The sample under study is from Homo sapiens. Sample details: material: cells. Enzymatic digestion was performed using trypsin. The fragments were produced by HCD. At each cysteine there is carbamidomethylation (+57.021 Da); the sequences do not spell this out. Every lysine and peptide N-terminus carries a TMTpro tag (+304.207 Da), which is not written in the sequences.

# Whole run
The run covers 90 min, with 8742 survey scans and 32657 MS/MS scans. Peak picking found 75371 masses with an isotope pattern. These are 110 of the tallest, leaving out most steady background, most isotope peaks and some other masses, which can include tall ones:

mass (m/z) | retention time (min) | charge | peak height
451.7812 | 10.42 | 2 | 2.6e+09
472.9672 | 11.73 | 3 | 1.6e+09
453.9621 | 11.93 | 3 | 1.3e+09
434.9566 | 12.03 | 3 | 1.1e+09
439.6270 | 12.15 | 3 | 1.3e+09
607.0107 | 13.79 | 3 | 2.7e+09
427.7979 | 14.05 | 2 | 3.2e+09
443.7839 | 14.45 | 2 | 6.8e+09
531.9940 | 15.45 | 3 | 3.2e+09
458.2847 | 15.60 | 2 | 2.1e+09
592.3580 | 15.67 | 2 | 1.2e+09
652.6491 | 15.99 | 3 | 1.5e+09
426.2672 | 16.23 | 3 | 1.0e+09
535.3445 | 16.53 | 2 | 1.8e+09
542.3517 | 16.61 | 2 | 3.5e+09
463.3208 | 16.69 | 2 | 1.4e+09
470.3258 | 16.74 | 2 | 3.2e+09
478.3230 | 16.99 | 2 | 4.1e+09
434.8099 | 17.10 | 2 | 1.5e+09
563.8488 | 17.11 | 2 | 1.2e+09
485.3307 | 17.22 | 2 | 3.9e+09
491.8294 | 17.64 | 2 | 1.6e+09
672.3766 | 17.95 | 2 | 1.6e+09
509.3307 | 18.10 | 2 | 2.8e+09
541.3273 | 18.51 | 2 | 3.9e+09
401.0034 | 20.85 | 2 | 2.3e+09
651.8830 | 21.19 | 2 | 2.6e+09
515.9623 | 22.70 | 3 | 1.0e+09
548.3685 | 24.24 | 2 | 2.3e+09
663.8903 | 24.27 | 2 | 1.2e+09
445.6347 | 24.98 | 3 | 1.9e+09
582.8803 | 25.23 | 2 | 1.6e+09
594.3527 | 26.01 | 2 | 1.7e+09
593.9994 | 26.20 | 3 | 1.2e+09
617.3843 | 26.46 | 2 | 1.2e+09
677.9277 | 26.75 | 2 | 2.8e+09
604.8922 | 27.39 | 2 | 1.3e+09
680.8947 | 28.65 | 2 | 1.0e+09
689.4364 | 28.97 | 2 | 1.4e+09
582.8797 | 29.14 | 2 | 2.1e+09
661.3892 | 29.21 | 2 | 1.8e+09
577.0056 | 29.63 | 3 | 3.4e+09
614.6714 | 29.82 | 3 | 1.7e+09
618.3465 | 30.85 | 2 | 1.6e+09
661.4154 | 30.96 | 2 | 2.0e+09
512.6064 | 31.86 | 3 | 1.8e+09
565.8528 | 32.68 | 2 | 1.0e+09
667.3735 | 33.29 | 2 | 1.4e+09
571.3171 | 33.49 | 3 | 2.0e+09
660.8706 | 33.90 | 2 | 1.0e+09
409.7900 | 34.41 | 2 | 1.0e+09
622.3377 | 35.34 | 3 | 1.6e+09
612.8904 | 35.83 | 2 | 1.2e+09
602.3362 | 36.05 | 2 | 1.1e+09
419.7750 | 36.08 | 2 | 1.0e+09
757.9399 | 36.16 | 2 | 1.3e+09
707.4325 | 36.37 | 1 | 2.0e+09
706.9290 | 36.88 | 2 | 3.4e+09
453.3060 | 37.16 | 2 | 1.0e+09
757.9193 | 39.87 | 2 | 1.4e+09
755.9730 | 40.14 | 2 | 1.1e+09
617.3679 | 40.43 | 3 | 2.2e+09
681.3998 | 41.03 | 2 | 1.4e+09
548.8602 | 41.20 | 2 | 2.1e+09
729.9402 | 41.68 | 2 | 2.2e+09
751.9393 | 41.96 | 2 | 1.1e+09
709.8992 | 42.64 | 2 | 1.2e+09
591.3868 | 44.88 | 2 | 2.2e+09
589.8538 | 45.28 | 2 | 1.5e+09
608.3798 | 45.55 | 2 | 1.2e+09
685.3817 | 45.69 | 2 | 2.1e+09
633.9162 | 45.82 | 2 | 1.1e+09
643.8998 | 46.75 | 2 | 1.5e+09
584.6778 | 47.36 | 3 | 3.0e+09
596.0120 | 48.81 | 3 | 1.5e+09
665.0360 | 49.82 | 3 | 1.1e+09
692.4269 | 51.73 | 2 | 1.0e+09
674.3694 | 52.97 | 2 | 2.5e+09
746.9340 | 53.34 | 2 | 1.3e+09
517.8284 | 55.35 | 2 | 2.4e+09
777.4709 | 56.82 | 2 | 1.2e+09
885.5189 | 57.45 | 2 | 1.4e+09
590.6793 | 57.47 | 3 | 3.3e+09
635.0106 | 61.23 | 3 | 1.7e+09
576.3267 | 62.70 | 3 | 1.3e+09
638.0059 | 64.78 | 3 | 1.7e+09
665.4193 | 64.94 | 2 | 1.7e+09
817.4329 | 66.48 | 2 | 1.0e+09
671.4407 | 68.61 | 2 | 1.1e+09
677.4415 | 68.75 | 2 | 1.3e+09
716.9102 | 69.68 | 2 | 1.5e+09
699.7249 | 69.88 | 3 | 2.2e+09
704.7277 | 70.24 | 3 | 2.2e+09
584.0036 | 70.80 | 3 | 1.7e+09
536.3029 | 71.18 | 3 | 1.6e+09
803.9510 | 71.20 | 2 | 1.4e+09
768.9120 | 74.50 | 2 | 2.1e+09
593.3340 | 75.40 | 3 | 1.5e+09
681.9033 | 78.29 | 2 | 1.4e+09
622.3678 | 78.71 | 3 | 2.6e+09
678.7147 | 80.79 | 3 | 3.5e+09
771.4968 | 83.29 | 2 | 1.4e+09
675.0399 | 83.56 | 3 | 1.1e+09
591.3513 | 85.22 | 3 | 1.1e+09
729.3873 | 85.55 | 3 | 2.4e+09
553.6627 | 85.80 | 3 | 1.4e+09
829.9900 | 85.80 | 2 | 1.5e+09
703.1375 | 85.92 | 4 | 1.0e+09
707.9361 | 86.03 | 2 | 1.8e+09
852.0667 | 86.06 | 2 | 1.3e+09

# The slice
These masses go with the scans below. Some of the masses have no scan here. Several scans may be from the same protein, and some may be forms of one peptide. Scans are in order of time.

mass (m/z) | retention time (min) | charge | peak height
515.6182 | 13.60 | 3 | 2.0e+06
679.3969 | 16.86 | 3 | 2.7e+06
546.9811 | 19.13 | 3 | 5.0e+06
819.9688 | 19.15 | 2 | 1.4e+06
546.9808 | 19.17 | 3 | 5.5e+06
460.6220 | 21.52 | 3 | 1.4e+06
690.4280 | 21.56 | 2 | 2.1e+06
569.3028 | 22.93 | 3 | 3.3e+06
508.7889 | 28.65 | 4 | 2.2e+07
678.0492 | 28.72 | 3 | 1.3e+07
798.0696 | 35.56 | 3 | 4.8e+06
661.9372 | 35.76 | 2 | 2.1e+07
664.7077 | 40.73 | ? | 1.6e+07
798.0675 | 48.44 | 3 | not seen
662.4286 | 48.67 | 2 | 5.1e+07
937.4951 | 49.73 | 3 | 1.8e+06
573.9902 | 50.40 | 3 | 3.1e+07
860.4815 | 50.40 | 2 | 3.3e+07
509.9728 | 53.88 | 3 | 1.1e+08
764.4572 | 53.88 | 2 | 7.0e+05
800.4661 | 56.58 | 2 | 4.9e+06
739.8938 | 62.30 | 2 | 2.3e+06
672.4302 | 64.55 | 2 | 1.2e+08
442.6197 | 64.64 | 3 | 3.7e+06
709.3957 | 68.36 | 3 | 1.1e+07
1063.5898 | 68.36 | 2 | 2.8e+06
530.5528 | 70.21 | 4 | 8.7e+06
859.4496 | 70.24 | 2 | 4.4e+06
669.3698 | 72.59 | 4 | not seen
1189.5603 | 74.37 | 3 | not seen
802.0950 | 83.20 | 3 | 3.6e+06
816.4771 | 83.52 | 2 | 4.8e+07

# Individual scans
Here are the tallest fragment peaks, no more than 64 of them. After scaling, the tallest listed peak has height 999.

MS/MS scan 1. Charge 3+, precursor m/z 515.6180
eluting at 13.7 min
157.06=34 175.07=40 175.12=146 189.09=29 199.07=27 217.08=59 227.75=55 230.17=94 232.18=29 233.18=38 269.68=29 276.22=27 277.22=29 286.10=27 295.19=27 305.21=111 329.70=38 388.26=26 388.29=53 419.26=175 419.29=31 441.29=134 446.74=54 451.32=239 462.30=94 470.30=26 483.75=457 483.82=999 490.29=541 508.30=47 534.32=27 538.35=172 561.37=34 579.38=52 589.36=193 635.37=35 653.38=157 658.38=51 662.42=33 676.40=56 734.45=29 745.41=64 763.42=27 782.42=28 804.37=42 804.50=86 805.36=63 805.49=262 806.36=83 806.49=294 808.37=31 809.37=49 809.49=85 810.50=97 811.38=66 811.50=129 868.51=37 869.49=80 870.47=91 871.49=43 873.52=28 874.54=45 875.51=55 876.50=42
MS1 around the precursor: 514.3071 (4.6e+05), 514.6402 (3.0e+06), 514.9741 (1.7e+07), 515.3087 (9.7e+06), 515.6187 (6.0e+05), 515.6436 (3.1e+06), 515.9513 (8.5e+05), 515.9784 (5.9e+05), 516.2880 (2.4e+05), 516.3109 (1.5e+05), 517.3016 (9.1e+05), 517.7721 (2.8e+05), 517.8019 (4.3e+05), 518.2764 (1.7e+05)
Proposed peptides: {"NAVSSEDSK": 0.99}
Source protein: DNA mismatch repair protein Msh3 (MSH3, P20585)
Peak assignments: 269.68 [y2++], 305.21 [intact tag], 419.26 [b1], 451.32 [y1], 462.30 [a2], 490.29 [b2], 538.35 [y2], 561.37 [a3], 589.36 [b3], 635.37 [y3-H2O], 653.38 [y3], 658.38 [b4-H2O], 676.40 [b4], 745.41 [b5-H2O], 763.42 [b5], 782.42 [y4]

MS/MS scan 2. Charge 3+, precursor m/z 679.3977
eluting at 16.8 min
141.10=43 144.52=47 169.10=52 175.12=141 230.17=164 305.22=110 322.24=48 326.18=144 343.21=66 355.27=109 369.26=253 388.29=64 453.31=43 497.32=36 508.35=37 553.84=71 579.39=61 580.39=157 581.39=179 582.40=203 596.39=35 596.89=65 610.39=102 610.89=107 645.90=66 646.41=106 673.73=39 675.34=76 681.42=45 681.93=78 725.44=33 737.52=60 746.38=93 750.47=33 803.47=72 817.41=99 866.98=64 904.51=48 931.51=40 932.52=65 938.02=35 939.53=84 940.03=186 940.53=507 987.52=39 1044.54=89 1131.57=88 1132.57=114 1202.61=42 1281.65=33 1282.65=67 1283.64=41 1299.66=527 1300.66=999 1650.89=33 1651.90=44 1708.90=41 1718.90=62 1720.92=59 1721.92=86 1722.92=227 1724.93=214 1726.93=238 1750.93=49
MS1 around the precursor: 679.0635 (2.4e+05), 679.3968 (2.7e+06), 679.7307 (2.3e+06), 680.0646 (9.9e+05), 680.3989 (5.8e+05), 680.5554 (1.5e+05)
Proposed peptides: {"KPASGGLAASSSAPAR": 0.99}
Source protein: DNA mismatch repair protein Msh3 (MSH3, P20585)
Peak assignments: 175.12 [y1], 305.22 [intact tag], 326.18 [y3-NH3], 343.21 [y3], 369.26 [b1++], 453.31 [b3++], 553.84 [b6++], 610.39 [b7++], 610.89 [b7++ 13C], 645.90 [b8++], 673.73 [prec-NH3+++], 675.34 [y7], 681.42 [b9++], 737.52 [b1], 746.38 [y8], 817.41 [y9], 987.52 [y11], 1044.54 [y12], 1131.57 [y13], 1132.57 [y13 13C], 1202.61 [y14], 1281.65 [y15-H2O], 1299.66 [y15]

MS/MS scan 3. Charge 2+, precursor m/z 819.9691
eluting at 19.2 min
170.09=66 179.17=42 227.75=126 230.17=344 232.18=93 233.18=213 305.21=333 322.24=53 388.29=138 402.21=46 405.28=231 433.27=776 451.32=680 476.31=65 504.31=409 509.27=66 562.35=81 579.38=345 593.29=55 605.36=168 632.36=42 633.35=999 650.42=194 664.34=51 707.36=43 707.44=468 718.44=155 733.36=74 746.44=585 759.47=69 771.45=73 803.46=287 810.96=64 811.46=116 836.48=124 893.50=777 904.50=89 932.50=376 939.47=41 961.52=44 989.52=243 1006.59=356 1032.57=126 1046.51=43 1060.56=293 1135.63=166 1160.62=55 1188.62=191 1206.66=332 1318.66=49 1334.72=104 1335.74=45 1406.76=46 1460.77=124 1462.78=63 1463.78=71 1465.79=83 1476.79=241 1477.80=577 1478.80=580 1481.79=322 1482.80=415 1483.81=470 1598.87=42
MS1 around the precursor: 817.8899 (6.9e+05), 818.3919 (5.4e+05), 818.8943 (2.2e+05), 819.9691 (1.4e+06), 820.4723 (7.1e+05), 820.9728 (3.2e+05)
Proposed peptides: {"QAEIGEGAQK": 0.99}
Source protein: Isoform 4 of MAP kinase-activating death domain protein (MADD, Q8WXG6-4) (or a close relative)
Peak assignments: 305.21 [intact tag], 405.28 [a1], 433.27 [b1], 451.32 [y1], 476.31 [a2], 504.31 [b2], 562.35 [y2-NH3], 579.38 [y2], 605.36 [a3], 633.35 [b3], 650.42 [y3], 707.44 [y4], 718.44 [a4], 746.44 [b4], 803.46 [b5], 810.96 [prec-H2O++], 811.46 [prec-NH3++], 836.48 [y5], 893.50 [y6], 904.50 [a6], 932.50 [b6], 961.52 [a7], 989.52 [b7], 1006.59 [y7], 1032.57 [a8], 1060.56 [b8], 1135.63 [y8], 1160.62 [a9], 1188.62 [b9], 1206.66 [y9]

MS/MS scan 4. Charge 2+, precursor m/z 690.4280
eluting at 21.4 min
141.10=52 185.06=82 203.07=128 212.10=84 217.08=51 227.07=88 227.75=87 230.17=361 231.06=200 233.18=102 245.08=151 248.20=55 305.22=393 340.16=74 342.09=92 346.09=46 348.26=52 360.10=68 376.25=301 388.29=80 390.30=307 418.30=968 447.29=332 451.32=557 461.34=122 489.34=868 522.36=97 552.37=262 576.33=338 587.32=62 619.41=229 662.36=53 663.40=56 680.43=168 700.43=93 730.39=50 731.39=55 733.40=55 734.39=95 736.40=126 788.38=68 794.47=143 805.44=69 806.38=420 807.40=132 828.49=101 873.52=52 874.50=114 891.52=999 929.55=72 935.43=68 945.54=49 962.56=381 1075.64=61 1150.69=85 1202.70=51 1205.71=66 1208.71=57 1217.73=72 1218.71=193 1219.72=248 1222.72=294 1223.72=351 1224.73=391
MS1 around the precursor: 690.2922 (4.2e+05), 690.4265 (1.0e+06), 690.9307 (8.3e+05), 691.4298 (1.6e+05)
Proposed peptides: {"LAPNQTK": 0.99}
Source protein: Protein 4.1 (EPB41, P11171)
Peak assignments: 212.10 [PN internal], 305.22 [intact tag], 340.16 [PNQ internal], 390.30 [a1], 418.30 [b1], 451.32 [y1], 461.34 [a2], 489.34 [b2], 552.37 [y2], 663.40 [y3-NH3], 680.43 [y3], 700.43 [b4], 794.47 [y4], 828.49 [b5], 873.52 [y5-H2O], 874.50 [y5-NH3], 891.52 [y5], 929.55 [b6], 945.54 [y6-NH3], 962.56 [y6]

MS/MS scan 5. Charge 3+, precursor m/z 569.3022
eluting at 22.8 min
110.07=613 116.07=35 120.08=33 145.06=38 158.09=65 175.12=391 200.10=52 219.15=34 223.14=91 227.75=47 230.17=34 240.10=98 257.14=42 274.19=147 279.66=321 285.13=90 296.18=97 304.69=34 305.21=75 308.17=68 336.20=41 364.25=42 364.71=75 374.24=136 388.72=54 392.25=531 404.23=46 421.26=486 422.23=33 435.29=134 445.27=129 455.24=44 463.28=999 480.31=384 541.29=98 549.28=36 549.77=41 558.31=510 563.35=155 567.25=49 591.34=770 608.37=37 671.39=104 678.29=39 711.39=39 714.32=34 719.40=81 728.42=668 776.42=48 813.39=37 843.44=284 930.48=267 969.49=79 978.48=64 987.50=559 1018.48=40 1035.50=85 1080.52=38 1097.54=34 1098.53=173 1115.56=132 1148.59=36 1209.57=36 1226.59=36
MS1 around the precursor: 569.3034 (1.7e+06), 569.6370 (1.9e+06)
Proposed peptides: {"SAQQGSDGLHFVR": 0.99}
Source protein: WD repeat-containing protein 62 (WDR62, O43379)
Peak assignments: 110.07 [imm. H], 120.08 [imm. F], 145.06 [GS internal], 158.09 [y1-NH3], 175.12 [y1], 200.10 [AQ internal], 257.14 [HF-CO internal], 274.19 [y2], 279.66 [y4++], 285.13 [HF internal], 305.21 [intact tag], 308.17 [GLH internal], 336.20 [y5++], 364.25 [a1], 364.71 [y6++], 392.25 [b1], 404.23 [y3-NH3], 421.26 [y3], 422.23 [y7++], 435.29 [a2], 445.27 [b2-H2O], 455.24 [GLHF internal], 463.28 [b2], 541.29 [y4-NH3], 549.28 [y10-H2O++], 549.77 [y10-NH3++], 558.31 [y4], 563.35 [a3], 591.34 [b3], 671.39 [y5], 711.39 [y6-NH3], 719.40 [b4], 728.42 [y6], 776.42 [b5], 843.44 [y7], 930.48 [y8], 969.49 [y9-H2O], 978.48 [b7], 987.50 [y9], 1018.48 [b8-NH3], 1035.50 [b8], 1097.54 [y10-H2O], 1098.53 [y10-NH3], 1115.56 [y10], 1148.59 [b9], 1226.59 [y11-NH3]

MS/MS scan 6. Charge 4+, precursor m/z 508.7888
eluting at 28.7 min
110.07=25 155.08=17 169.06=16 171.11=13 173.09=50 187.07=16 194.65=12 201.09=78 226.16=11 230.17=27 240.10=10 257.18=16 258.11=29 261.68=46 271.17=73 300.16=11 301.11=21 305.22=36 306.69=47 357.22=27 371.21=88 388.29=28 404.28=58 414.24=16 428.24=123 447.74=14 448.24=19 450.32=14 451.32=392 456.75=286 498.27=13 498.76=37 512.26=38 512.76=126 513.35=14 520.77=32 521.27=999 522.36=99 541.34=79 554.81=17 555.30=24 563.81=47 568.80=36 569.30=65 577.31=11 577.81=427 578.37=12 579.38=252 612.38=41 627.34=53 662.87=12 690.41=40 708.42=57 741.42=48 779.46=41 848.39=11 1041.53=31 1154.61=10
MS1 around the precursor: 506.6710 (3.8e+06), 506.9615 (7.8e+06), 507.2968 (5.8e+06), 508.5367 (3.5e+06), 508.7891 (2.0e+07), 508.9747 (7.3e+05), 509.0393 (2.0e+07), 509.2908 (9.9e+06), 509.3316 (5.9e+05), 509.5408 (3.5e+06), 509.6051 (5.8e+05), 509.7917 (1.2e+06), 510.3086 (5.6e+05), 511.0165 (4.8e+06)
Proposed peptides: {"VHAENGELVAEGAK": 0.99}
Source protein: Dihydropyrimidinase-related protein 5 (DPYSL5, Q9BPU6)
Peak assignments: 110.07 [imm. H], 169.06 [GE-H2O internal], 171.11 [VA internal], 173.09 [AE-CO internal], 187.07 [GE internal], 201.09 [AE internal], 226.16 [y1++], 240.10 [AEG-H2O internal], 258.11 [AEG internal], 261.68 [y2++], 271.17 [b2++], 300.16 [GEL internal], 301.11 [ENG internal], 305.22 [intact tag], 306.69 [b3++], 371.21 [b4++], 404.28 [b1], 428.24 [b5++], 447.74 [b6-H2O++], 448.24 [b6-NH3++], 451.32 [y1], 456.75 [b6++], 512.26 [b7-H2O++], 512.76 [b7-NH3++], 513.35 [a2], 521.27 [b7++], 522.36 [y2], 541.34 [b2], 568.80 [b8-H2O++], 569.30 [b8-NH3++], 577.81 [b8++], 579.38 [y3], 612.38 [b3], 627.34 [b9++], 662.87 [b10++], 690.41 [y4-H2O], 708.42 [y4], 741.42 [b4], 779.46 [y5], 1041.53 [b7], 1154.61 [b8]

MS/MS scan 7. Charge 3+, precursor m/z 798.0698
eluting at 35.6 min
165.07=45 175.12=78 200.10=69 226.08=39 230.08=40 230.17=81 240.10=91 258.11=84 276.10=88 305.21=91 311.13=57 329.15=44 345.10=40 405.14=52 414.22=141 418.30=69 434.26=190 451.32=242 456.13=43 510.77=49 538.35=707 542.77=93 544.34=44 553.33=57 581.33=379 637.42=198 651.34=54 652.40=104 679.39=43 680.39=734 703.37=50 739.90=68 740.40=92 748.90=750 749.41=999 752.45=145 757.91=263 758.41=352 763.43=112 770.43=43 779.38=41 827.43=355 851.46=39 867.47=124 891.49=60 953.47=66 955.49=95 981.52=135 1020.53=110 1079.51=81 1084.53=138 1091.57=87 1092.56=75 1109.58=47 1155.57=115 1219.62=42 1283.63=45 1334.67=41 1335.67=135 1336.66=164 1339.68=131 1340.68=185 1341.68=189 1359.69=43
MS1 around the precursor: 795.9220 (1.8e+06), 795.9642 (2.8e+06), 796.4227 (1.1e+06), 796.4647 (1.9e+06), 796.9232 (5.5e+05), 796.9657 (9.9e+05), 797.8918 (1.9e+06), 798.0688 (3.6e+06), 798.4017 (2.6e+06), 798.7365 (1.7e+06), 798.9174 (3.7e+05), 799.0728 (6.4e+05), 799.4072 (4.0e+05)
Proposed peptides: {"EFVM[Oxidation]QEAQQNDDVSK": 0.99}
Source protein: Serine/threonine-protein phosphatase 4 regulatory subunit 3A (PPP4R3A, Q6IN85)
Peak assignments: 200.10 [AQ internal], 230.08 [ND internal], 240.10 [QE-H2O internal], 258.11 [QE internal], 276.10 [M[Oxidation]Q internal], 305.21 [intact tag], 311.13 [QEA-H2O internal], 329.15 [QEA internal], 345.10 [NDD internal], 405.14 [M[Oxidation]QE internal], 434.26 [b1], 451.32 [y1], 538.35 [y2], 553.33 [a2], 581.33 [b2], 637.42 [y3], 652.40 [a3], 680.39 [b3], 752.45 [y4], 763.43 [b4-CH4SO], 827.43 [b4], 867.47 [y5], 891.49 [b5-CH4SO], 955.49 [b5], 981.52 [y6], 1020.53 [b6-CH4SO], 1084.53 [b6], 1091.57 [y7-H2O], 1092.56 [y7-NH3], 1109.58 [y7], 1155.57 [b7], 1219.62 [y8-H2O], 1283.63 [b8]

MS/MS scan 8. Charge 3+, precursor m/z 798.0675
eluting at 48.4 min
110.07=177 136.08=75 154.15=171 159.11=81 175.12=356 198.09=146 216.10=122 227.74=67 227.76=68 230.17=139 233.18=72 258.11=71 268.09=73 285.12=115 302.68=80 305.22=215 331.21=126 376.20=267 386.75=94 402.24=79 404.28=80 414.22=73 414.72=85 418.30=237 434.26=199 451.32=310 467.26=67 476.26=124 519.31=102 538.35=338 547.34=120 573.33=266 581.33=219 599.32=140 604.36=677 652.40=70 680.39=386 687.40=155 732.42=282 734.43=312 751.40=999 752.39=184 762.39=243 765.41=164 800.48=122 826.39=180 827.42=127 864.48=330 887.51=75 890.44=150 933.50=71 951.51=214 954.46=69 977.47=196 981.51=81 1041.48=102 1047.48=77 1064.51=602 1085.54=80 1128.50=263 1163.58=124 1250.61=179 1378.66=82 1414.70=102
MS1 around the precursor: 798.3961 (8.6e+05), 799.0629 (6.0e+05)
The same precursor as scan 7, but 13 min later. Recurring here: scan 7's b1, b2, b3, b4, y1, y2 and y6.
Proposed peptides: {"EFVM[Oxidation]QEAQQNDDVSK": 0.99}
Source protein: Serine/threonine-protein phosphatase 4 regulatory subunit 3A (PPP4R3A, Q6IN85)
Peak assignments: 305.22 [intact tag], 434.26 [b1], 451.32 [y1], 538.35 [y2], 581.33 [b2], 652.40 [a3], 680.39 [b3], 827.42 [b4], 981.51 [y6]

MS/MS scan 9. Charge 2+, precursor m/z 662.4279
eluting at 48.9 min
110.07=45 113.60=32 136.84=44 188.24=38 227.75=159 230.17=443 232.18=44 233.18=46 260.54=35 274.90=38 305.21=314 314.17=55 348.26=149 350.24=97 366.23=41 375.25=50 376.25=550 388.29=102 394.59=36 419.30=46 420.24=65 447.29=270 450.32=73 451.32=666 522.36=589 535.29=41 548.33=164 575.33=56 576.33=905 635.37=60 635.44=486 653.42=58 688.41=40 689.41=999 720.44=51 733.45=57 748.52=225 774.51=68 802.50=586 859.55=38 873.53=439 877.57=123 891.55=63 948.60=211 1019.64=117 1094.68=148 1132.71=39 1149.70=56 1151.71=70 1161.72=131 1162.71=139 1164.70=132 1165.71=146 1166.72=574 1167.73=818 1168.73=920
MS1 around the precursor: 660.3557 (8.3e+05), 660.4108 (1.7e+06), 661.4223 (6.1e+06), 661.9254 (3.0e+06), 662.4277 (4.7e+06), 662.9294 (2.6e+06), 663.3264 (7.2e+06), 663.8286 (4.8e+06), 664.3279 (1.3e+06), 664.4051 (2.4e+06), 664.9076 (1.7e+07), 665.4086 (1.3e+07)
Proposed peptides: {"AAELLAK": 0.99}
Source protein: E3 ubiquitin-protein ligase listerin (LTN1, O94822) (or a close relative)
Peak assignments: 305.21 [intact tag], 314.17 [AEL internal], 348.26 [a1], 376.25 [b1], 419.30 [a2], 447.29 [b2], 451.32 [y1], 522.36 [y2], 548.33 [a3], 576.33 [b3], 635.44 [y3], 653.42 [prec-H2O++], 689.41 [b4], 748.52 [y4], 774.51 [a5], 802.50 [b5], 859.55 [y5-H2O], 873.53 [b6], 877.57 [y5], 948.60 [y6]

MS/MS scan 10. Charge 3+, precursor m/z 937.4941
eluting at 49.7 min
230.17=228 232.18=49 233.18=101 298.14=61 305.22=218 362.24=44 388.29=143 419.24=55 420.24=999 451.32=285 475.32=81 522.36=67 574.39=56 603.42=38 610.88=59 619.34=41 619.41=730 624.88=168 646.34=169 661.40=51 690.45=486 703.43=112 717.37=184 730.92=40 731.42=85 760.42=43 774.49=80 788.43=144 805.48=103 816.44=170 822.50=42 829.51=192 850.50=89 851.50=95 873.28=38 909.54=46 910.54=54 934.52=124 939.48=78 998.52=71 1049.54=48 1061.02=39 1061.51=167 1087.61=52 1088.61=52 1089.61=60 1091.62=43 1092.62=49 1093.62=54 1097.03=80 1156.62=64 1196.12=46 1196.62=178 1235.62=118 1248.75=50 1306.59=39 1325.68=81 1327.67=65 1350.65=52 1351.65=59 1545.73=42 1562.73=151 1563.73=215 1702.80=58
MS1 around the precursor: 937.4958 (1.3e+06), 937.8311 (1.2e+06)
Proposed peptides: {"DPEAVKPDDWDEDAPAK": 0.99}
Source protein: Calnexin (CANX, P27824)
Peak assignments: 298.14 [PEA internal], 305.22 [intact tag], 420.24 [b1], 451.32 [y1], 522.36 [y2], 603.42 [AVK internal], 619.41 [y3], 624.88 [b6++], 646.34 [b3], 690.45 [y4], 717.37 [b4], 730.92 [b8++], 760.42 [KPDD internal], 788.43 [b9++], 805.48 [y5], 816.44 [b5], 829.51 [PEAVK internal], 934.52 [y6], 1049.54 [y7], 1061.02 [b13++], 1196.12 [y16++], 1235.62 [y8], 1248.75 [b6], 1350.65 [y9], 1351.65 [y9 13C], 1562.73 [y11], 1563.73 [y11 13C]

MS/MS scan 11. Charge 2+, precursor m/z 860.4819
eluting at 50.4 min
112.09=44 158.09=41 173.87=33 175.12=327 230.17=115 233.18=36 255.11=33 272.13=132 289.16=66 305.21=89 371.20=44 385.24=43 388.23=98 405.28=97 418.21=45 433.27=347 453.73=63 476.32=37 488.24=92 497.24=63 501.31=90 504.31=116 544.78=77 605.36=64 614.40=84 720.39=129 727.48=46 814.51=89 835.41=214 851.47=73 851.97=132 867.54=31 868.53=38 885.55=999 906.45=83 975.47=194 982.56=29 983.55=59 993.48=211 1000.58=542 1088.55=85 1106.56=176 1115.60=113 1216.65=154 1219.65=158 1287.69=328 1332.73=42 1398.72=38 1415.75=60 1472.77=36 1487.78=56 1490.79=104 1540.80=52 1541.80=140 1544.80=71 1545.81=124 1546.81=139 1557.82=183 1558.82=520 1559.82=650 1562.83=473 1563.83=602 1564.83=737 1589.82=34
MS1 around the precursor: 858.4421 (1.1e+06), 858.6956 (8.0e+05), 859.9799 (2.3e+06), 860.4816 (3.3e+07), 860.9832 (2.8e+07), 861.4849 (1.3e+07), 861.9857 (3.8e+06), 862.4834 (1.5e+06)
Proposed peptides: {"QATDDASLLIVNR": 0.99}
Source protein: E3 ubiquitin-protein ligase BRE1A (RNF20, Q5VTR2)
Peak assignments: 112.09 [imm. R-NH3], 158.09 [y1-NH3], 175.12 [y1], 272.13 [y2-NH3], 289.16 [y2], 305.21 [intact tag], 371.20 [y3-NH3], 385.24 [ASLL internal], 388.23 [y3], 405.28 [a1], 433.27 [b1], 476.32 [a2], 501.31 [y4], 504.31 [b2], 605.36 [b3], 614.40 [y5], 720.39 [b4], 727.48 [y6], 814.51 [y7], 835.41 [b5], 851.47 [prec-H2O++], 851.97 [prec-NH3++], 867.54 [y8-H2O], 868.53 [y8-NH3], 885.55 [y8], 906.45 [b6], 975.47 [b7-H2O], 982.56 [y9-H2O], 983.55 [y9-NH3], 993.48 [b7], 1000.58 [y9], 1088.55 [b8-H2O], 1106.56 [b8], 1115.60 [y10], 1216.65 [y11], 1219.65 [b9], 1287.69 [y12], 1332.73 [b10]

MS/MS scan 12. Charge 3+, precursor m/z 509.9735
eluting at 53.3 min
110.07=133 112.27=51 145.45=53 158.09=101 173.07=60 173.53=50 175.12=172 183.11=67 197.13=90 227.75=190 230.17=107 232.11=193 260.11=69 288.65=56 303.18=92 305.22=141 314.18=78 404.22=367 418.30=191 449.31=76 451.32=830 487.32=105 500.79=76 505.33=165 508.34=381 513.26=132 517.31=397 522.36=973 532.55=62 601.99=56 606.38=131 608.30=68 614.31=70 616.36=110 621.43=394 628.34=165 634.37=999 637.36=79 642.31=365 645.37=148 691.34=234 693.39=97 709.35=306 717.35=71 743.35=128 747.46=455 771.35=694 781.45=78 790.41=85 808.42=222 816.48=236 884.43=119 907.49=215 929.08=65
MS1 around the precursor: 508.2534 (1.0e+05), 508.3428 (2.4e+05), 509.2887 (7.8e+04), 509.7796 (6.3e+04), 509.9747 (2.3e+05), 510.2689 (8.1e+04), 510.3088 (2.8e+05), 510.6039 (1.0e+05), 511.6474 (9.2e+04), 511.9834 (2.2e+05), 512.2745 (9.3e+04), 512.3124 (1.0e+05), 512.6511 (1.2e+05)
Proposed peptides: {"LSEICVAK": 0.99}
Source protein: E3 ubiquitin-protein ligase listerin (LTN1, O94822)
Peak assignments: 232.11 [CV-CO internal], 260.11 [CV internal], 305.22 [intact tag], 418.30 [b1], 451.32 [y1], 487.32 [b2-H2O], 505.33 [b2], 522.36 [y2], 606.38 [a3], 616.36 [b3-H2O], 621.43 [y3], 634.37 [b3], 747.46 [b4], 907.49 [b5]

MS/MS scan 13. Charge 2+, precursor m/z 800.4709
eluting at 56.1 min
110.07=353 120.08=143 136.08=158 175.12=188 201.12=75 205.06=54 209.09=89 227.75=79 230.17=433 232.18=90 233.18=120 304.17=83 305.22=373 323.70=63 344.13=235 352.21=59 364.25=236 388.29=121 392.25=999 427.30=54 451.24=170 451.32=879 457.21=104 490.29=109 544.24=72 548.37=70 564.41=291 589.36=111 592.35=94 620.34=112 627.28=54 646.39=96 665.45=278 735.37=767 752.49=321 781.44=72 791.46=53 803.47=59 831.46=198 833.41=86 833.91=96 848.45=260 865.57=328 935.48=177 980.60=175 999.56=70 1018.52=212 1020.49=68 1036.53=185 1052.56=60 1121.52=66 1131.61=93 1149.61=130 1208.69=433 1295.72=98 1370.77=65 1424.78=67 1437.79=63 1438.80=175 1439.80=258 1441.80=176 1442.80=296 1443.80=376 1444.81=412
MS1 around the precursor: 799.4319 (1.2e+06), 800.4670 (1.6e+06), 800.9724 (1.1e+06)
Proposed peptides: {"SPMDLSTIK": 0.99}
Source protein: Histone acetyltransferase p300 (EP300, Q09472)
Peak assignments: 201.12 [LS internal], 305.22 [intact tag], 344.13 [PMD internal], 364.25 [a1], 392.25 [b1], 451.32 [y1], 457.21 [PMDL internal], 544.24 [PMDLS internal], 564.41 [y2], 592.35 [a3], 620.34 [b3], 665.45 [y3], 735.37 [b4], 752.49 [y4], 791.46 [prec-H2O++], 848.45 [b5], 865.57 [y5], 935.48 [b6], 980.60 [y6], 1018.52 [b7-H2O], 1036.53 [b7], 1131.61 [b8-H2O], 1149.61 [b8], 1208.69 [y8]

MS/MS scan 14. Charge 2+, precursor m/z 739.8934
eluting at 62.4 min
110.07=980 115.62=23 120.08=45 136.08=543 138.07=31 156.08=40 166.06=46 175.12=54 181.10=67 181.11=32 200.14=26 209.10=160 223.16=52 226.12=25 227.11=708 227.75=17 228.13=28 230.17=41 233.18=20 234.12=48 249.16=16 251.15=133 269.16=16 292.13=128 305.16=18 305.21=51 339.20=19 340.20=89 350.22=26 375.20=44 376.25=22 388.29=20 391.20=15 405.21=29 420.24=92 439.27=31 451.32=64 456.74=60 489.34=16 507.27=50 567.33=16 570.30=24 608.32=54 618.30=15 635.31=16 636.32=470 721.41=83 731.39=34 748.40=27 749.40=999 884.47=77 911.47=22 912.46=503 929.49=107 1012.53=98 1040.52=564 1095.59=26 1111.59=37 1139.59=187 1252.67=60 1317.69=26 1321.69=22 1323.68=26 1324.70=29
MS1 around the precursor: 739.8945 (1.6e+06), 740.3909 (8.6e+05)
Proposed peptides: {"DSELYQVLHA": 0.99}
Source protein: Dihydropyrimidinase-related protein 5 (DPYSL5, Q9BPU6)
Peak assignments: 110.07 [imm. H], 136.08 [imm. Y], 200.14 [QV-CO internal], 209.10 [y2-H2O], 223.16 [LH-CO internal], 227.11 [y2], 228.13 [QV internal], 251.15 [LH internal], 292.13 [YQ internal], 305.21 [intact tag], 340.20 [y3], 350.22 [VLH internal], 391.20 [YQV internal], 405.21 [LYQ internal], 420.24 [b1], 439.27 [y4], 507.27 [b2], 567.33 [y5], 608.32 [a3], 618.30 [b3-H2O], 636.32 [b3], 721.41 [a4], 749.40 [b4], 884.47 [a5], 912.46 [b5], 1012.53 [a6], 1040.52 [b6], 1111.59 [a7], 1139.59 [b7], 1252.67 [b8]

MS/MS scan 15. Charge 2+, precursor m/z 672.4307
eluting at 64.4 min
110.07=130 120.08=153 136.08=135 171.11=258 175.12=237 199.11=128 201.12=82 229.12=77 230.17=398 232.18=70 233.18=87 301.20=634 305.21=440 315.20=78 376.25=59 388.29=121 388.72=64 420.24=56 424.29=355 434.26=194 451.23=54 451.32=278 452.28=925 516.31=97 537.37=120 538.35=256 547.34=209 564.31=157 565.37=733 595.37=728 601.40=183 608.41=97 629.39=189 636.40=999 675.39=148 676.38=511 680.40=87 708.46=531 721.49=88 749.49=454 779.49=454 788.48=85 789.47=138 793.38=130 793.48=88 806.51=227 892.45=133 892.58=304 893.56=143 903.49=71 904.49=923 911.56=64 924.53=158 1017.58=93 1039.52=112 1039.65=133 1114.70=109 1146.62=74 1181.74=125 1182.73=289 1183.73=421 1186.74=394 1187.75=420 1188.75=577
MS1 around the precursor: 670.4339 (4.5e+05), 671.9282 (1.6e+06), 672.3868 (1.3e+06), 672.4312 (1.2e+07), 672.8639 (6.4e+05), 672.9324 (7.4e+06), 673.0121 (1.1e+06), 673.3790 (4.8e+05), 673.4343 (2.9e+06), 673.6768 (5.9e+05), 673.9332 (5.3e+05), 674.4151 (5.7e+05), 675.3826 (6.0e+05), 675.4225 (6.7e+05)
Proposed peptides: {"FLALGSK": 0.50, "FIALGSK": 0.50}
The I/L forms fit the peaks equally well.
Source protein: Integrator complex subunit 1 (INTS1, Q8N201) (or a close relative)
Peak assignments (first sequence): 120.08 [imm. F], 171.11 [LG internal], 305.21 [intact tag], 424.29 [a1], 451.32 [y1], 452.28 [b1], 537.37 [a2], 538.35 [y2], 565.37 [b2], 595.37 [y3], 608.41 [a3], 636.40 [b3], 708.46 [y4], 721.49 [a4], 749.49 [b4], 779.49 [y5], 806.51 [b5], 892.58 [y6]

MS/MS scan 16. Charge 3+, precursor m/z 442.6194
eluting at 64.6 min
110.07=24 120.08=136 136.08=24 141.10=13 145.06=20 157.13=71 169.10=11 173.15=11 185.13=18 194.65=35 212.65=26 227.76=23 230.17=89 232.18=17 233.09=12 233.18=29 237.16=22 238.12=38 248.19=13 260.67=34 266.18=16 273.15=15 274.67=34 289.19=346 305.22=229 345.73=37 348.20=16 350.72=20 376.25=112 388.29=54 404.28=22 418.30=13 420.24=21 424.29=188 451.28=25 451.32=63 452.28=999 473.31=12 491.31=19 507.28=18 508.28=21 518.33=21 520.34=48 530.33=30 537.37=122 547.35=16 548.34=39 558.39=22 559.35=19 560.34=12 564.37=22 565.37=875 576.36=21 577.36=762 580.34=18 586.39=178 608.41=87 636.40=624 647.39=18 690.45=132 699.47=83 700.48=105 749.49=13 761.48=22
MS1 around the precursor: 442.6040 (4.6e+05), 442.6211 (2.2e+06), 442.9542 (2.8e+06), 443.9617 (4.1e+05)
Proposed peptides: {"FLALGS[Dehydrated]K": 0.45, "FIALGS[Dehydrated]K": 0.45}
The I/L forms fit the peaks equally well.
Source protein: Integrator complex subunit 1 (INTS1, Q8N201) (or a close relative)
Peak assignments (first sequence): 120.08 [imm. F], 157.13 [LA-CO internal], 185.13 [LA internal], 260.67 [y2++], 289.19 [y3++], 305.22 [intact tag], 345.73 [y4++], 424.29 [a1], 451.32 [y1], 452.28 [b1], 520.34 [y2], 537.37 [a2], 547.35 [b2-H2O], 559.35 [y3-H2O], 560.34 [y3-NH3], 565.37 [b2], 577.36 [y3], 608.41 [a3], 636.40 [b3], 690.45 [y4], 749.49 [b4], 761.48 [y5]

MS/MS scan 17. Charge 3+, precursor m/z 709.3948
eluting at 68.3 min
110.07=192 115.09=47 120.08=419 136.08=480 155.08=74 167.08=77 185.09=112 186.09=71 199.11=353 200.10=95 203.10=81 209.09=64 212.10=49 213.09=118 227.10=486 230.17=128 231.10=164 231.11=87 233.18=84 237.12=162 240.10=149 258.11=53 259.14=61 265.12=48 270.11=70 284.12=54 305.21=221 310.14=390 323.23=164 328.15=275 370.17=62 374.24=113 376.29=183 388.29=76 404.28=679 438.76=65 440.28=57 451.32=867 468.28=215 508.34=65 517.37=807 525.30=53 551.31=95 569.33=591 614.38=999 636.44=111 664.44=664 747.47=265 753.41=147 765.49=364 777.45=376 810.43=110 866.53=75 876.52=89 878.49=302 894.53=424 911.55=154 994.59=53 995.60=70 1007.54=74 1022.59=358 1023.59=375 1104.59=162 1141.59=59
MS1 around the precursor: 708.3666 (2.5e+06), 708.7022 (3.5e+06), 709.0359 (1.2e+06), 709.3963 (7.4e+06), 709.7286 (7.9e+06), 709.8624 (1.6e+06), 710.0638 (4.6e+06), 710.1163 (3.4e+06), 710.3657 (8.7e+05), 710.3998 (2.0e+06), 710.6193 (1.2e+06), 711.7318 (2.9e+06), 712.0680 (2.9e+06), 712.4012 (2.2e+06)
Proposed peptides: {"VLFTEQPETYYK": 0.99}
Source protein: Integrator complex subunit 1 (INTS1, Q8N201)
Peak assignments: 120.08 [imm. F], 136.08 [imm. Y], 199.11 [PE-CO internal], 203.10 [TE-CO internal], 209.09 [PE-H2O internal], 213.09 [TE-H2O internal], 227.10 [PE internal], 231.10 [TE internal], 237.12 [TY-CO internal], 240.10 [EQ-H2O internal], 258.11 [EQ internal], 265.12 [TY internal], 305.21 [intact tag], 310.14 [PET-H2O internal], 328.15 [PET internal], 376.29 [a1], 404.28 [b1], 451.32 [y1], 517.37 [b2], 614.38 [y2], 636.44 [a3], 664.44 [b3], 747.47 [b4-H2O], 765.49 [b4], 777.45 [y3], 866.53 [a5], 876.52 [b5-H2O], 878.49 [y4], 894.53 [b5], 994.59 [a6], 1007.54 [y5], 1022.59 [b6], 1023.59 [b6 13C], 1104.59 [y6]

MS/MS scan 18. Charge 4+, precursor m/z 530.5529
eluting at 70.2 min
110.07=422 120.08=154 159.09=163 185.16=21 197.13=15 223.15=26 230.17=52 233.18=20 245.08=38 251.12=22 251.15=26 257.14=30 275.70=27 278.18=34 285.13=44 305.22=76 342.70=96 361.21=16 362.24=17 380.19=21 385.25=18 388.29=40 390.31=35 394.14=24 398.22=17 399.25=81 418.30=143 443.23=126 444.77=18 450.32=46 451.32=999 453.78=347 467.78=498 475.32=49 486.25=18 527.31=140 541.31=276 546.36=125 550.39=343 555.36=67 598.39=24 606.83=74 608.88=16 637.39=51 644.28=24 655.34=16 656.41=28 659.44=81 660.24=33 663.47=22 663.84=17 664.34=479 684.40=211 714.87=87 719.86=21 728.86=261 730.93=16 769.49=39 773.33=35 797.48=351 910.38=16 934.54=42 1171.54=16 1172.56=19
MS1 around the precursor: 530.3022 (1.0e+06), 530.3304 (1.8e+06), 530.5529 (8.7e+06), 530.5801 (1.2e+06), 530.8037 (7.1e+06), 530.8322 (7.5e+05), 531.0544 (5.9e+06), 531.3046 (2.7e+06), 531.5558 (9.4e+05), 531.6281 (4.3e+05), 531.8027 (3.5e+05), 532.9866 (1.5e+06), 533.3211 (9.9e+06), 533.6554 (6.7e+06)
Proposed peptides: {"IHELHFMDELVK": 0.99}
Source protein: WD repeat-containing protein 62 (WDR62, O43379)
Peak assignments: 110.07 [imm. H], 120.08 [imm. F], 223.15 [LH-CO internal], 245.08 [DE internal], 251.15 [LH internal], 257.14 [HF-CO internal], 275.70 [y2++], 278.18 [b2++], 285.13 [HF internal], 305.22 [intact tag], 342.70 [b3++], 361.21 [b6+++], 380.19 [HEL internal], 390.31 [a1], 394.14 [FMD internal], 398.22 [LHF internal], 399.25 [b4++], 418.30 [b1], 443.23 [b8+++], 451.32 [y1], 467.78 [b5++], 486.25 [b9+++], 541.31 [b6++], 550.39 [y2], 555.36 [b2], 606.83 [b7++], 655.34 [b8-H2O++], 656.41 [a3], 663.47 [y3], 664.34 [b8++], 684.40 [b3], 719.86 [b9-H2O++], 728.86 [b9++], 769.49 [a4], 797.48 [b4], 934.54 [b5]

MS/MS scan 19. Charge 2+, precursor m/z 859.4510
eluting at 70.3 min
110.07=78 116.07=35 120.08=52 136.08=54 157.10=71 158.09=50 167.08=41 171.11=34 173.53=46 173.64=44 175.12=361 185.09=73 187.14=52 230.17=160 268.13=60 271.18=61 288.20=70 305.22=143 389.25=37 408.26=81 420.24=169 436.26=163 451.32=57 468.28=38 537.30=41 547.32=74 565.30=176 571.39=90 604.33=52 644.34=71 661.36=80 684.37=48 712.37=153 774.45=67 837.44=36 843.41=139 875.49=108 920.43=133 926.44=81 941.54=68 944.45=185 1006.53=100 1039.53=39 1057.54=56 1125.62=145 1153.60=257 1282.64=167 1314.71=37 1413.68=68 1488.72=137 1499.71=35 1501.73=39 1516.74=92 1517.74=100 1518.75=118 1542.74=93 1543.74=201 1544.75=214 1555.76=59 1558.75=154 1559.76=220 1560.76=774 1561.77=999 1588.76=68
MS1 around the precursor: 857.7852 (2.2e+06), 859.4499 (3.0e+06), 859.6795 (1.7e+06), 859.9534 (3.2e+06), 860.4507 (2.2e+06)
Proposed peptides: {"MEFMTINGTTLR": 0.99}
Source protein: DNA mismatch repair protein Msh3 (MSH3, P20585)
Peak assignments: 120.08 [imm. F], 158.09 [y1-NH3], 175.12 [y1], 271.18 [y2-NH3], 288.20 [y2], 305.22 [intact tag], 389.25 [y3], 408.26 [a1], 436.26 [b1], 537.30 [a2], 547.32 [y5], 565.30 [b2], 644.34 [y6-NH3], 661.36 [y6], 684.37 [a3], 712.37 [b3], 774.45 [y7], 843.41 [b4], 875.49 [y8], 926.44 [b5-H2O], 944.45 [b5], 1006.53 [y9], 1039.53 [b6-H2O], 1057.54 [b6], 1153.60 [y10], 1282.64 [y11], 1413.68 [b10-NH3]

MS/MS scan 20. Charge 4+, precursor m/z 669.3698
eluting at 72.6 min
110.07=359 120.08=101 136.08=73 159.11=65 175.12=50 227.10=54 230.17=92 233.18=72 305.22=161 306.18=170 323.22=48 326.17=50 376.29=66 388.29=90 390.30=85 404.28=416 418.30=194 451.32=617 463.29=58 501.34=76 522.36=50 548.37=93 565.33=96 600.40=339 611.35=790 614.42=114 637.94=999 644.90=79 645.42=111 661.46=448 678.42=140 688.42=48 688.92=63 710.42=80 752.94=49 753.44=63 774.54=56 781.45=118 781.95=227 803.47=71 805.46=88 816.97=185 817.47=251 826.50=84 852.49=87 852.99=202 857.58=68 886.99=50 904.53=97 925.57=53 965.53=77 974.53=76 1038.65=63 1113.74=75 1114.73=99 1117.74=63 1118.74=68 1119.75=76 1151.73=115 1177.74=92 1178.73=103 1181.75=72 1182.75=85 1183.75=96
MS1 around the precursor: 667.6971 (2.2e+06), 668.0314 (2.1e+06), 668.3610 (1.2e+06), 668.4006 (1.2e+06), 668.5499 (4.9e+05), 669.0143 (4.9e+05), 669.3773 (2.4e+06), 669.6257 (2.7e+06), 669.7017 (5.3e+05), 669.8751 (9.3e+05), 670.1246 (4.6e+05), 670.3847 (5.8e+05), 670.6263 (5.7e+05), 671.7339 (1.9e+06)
Proposed peptides: {"VPVPEVLLHSEGAASSSVCK": 0.90}
Source protein: Integrator complex subunit 1 (INTS1, Q8N201)
Peak assignments: 110.07 [imm. H], 227.10 [PE internal], 305.22 [intact tag], 306.18 [y2++], 326.17 [VPE internal], 376.29 [a1], 404.28 [b1], 451.32 [y1], 501.34 [b2], 600.40 [b3], 611.35 [y2], 644.90 [b9++], 688.42 [b10++], 688.92 [b10++ 13C], 710.42 [y3], 752.94 [b11++], 753.44 [b11++ 13C], 781.45 [b12++], 816.97 [b13++], 817.47 [b13++ 13C], 826.50 [b5], 852.49 [b14++], 886.99 [b15-H2O++], 925.57 [b6], 1038.65 [b7], 1151.73 [b8]

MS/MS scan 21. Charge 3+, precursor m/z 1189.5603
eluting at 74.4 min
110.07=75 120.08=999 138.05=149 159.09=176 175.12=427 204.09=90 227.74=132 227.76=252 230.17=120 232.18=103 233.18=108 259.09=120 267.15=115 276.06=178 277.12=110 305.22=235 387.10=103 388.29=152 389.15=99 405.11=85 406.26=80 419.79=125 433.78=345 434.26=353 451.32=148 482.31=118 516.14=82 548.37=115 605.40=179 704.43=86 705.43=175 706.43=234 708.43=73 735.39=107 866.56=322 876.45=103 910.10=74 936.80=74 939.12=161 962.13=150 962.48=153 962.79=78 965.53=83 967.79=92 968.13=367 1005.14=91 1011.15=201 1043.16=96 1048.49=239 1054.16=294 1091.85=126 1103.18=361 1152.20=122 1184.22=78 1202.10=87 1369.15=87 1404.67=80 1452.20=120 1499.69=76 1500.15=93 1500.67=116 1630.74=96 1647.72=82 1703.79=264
Proposed peptides: unidentified

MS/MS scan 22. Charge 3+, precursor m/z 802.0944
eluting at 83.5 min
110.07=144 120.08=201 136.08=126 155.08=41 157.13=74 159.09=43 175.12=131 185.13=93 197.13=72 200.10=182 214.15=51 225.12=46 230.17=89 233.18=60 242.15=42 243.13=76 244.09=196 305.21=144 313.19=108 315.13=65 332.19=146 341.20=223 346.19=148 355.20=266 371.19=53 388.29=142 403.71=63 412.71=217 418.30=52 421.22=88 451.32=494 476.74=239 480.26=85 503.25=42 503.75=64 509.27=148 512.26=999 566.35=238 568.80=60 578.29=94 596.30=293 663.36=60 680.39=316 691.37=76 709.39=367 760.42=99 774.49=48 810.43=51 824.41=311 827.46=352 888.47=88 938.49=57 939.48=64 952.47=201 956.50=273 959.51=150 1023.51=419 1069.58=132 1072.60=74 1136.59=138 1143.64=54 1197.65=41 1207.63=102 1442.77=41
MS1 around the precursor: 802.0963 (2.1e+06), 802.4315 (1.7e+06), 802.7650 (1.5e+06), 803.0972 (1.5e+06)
Proposed peptides: {"GM[Oxidation]SIDQALAQLEFNDK": 0.99}
Source protein: Large ribosomal subunit protein uL22m (MRPL22, Q9NWU5)
Peak assignments: 120.08 [imm. F], 157.13 [AL-CO internal], 185.13 [AL internal], 200.10 [QA internal], 214.15 [QL-CO internal], 225.12 [LE-H2O internal], 242.15 [QL internal], 243.13 [LE internal], 244.09 [DQ internal], 305.21 [intact tag], 313.19 [QAL internal], 315.13 [DQA internal], 371.19 [QLE internal], 451.32 [y1], 509.27 [b2], 566.35 [y2], 578.29 [b3-H2O], 596.30 [b3], 663.36 [y3-NH3], 680.39 [y3], 709.39 [b4], 760.42 [b5-CH4SO], 810.43 [y4-NH3], 824.41 [b5], 827.46 [y4], 888.47 [b6-CH4SO], 938.49 [y5-H2O], 939.48 [y5-NH3], 952.47 [b6], 956.50 [y5], 959.51 [b7-CH4SO], 1023.51 [b7], 1069.58 [y6], 1072.60 [b8-CH4SO], 1136.59 [b8], 1143.64 [b9-CH4SO], 1197.65 [y7], 1207.63 [b9]

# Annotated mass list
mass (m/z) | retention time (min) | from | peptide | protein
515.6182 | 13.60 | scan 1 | NAVSSEDSK | MSH3
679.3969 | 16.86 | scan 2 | KPASGGLAASSSAPAR | MSH3
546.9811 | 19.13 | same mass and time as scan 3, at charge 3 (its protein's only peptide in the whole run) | QAEIGEGAQK | MADD (or a close relative) (rests on one peptide)
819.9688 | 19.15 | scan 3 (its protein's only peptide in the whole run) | QAEIGEGAQK | MADD (or a close relative) (rests on one peptide)
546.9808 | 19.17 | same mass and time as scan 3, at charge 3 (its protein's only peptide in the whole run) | QAEIGEGAQK | MADD (or a close relative) (rests on one peptide)
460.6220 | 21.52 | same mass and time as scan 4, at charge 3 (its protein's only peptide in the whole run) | LAPNQTK | EPB41 (rests on one peptide)
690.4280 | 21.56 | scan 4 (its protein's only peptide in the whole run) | LAPNQTK | EPB41 (rests on one peptide)
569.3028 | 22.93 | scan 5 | SAQQGSDGLHFVR | WDR62
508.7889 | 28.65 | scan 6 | VHAENGELVAEGAK | DPYSL5
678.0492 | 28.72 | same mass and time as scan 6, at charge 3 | VHAENGELVAEGAK | DPYSL5
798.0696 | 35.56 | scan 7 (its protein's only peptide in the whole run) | EFVM[Oxidation]QEAQQNDDVSK | PPP4R3A (rests on one peptide)
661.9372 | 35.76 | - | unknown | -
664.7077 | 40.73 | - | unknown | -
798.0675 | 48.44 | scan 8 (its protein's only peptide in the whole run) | EFVM[Oxidation]QEAQQNDDVSK | PPP4R3A (rests on one peptide)
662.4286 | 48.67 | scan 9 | AAELLAK | LTN1 (or a close relative)
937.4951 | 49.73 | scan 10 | DPEAVKPDDWDEDAPAK | CANX
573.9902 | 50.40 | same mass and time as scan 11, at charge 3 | QATDDASLLIVNR | RNF20
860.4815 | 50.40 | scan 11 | QATDDASLLIVNR | RNF20
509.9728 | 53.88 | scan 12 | LSEICVAK | LTN1
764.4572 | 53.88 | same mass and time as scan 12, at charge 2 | LSEICVAK | LTN1
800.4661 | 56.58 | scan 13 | SPMDLSTIK | EP300
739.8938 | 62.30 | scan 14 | DSELYQVLHA | DPYSL5
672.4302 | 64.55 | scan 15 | FLALGSK (I or L uncertain) | INTS1 (or a close relative)
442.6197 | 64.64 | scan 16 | FLALGS[Dehydrated]K (I or L uncertain) | INTS1 (or a close relative)
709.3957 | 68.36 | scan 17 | VLFTEQPETYYK | INTS1
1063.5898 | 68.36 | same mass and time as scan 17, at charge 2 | VLFTEQPETYYK | INTS1
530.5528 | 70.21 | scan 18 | IHELHFMDELVK | WDR62
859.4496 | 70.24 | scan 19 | MEFMTINGTTLR | MSH3
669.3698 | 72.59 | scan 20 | VPVPEVLLHSEGAASSSVCK | INTS1
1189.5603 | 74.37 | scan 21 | unknown | -
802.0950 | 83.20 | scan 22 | GM[Oxidation]SIDQALAQLEFNDK | MRPL22
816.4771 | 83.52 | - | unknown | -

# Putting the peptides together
- Scans 1, 2 and 19: 3 peptides of DNA mismatch repair protein Msh3 (MSH3, P20585). These scans cover residues 5-20, 179-187 and 532-543 of its 1137 residues.
- Scans 5 and 18: 2 peptides of WD repeat-containing protein 62 (WDR62, O43379). These scans cover residues 518-529 and 609-621 of its 1518 residues.
- Scans 6 and 14: 2 peptides of Dihydropyrimidinase-related protein 5 (DPYSL5, Q9BPU6). These scans cover residues 171-180 and 190-203 of its 564 residues.
- Scans 9 and 12: 2 peptides of E3 ubiquitin-protein ligase listerin (LTN1, O94822). These scans cover residues 21-27 and 494-501 of its 1766 residues. 1 of the peptides could also come from a close relative.
- Scans 15, 16, 17 and 20: 3 peptides of Integrator complex subunit 1 (INTS1, Q8N201). These scans cover residues 27-33, 615-626 and 1815-1834 of its 2190 residues. 1 of the peptides could also come from a close relative.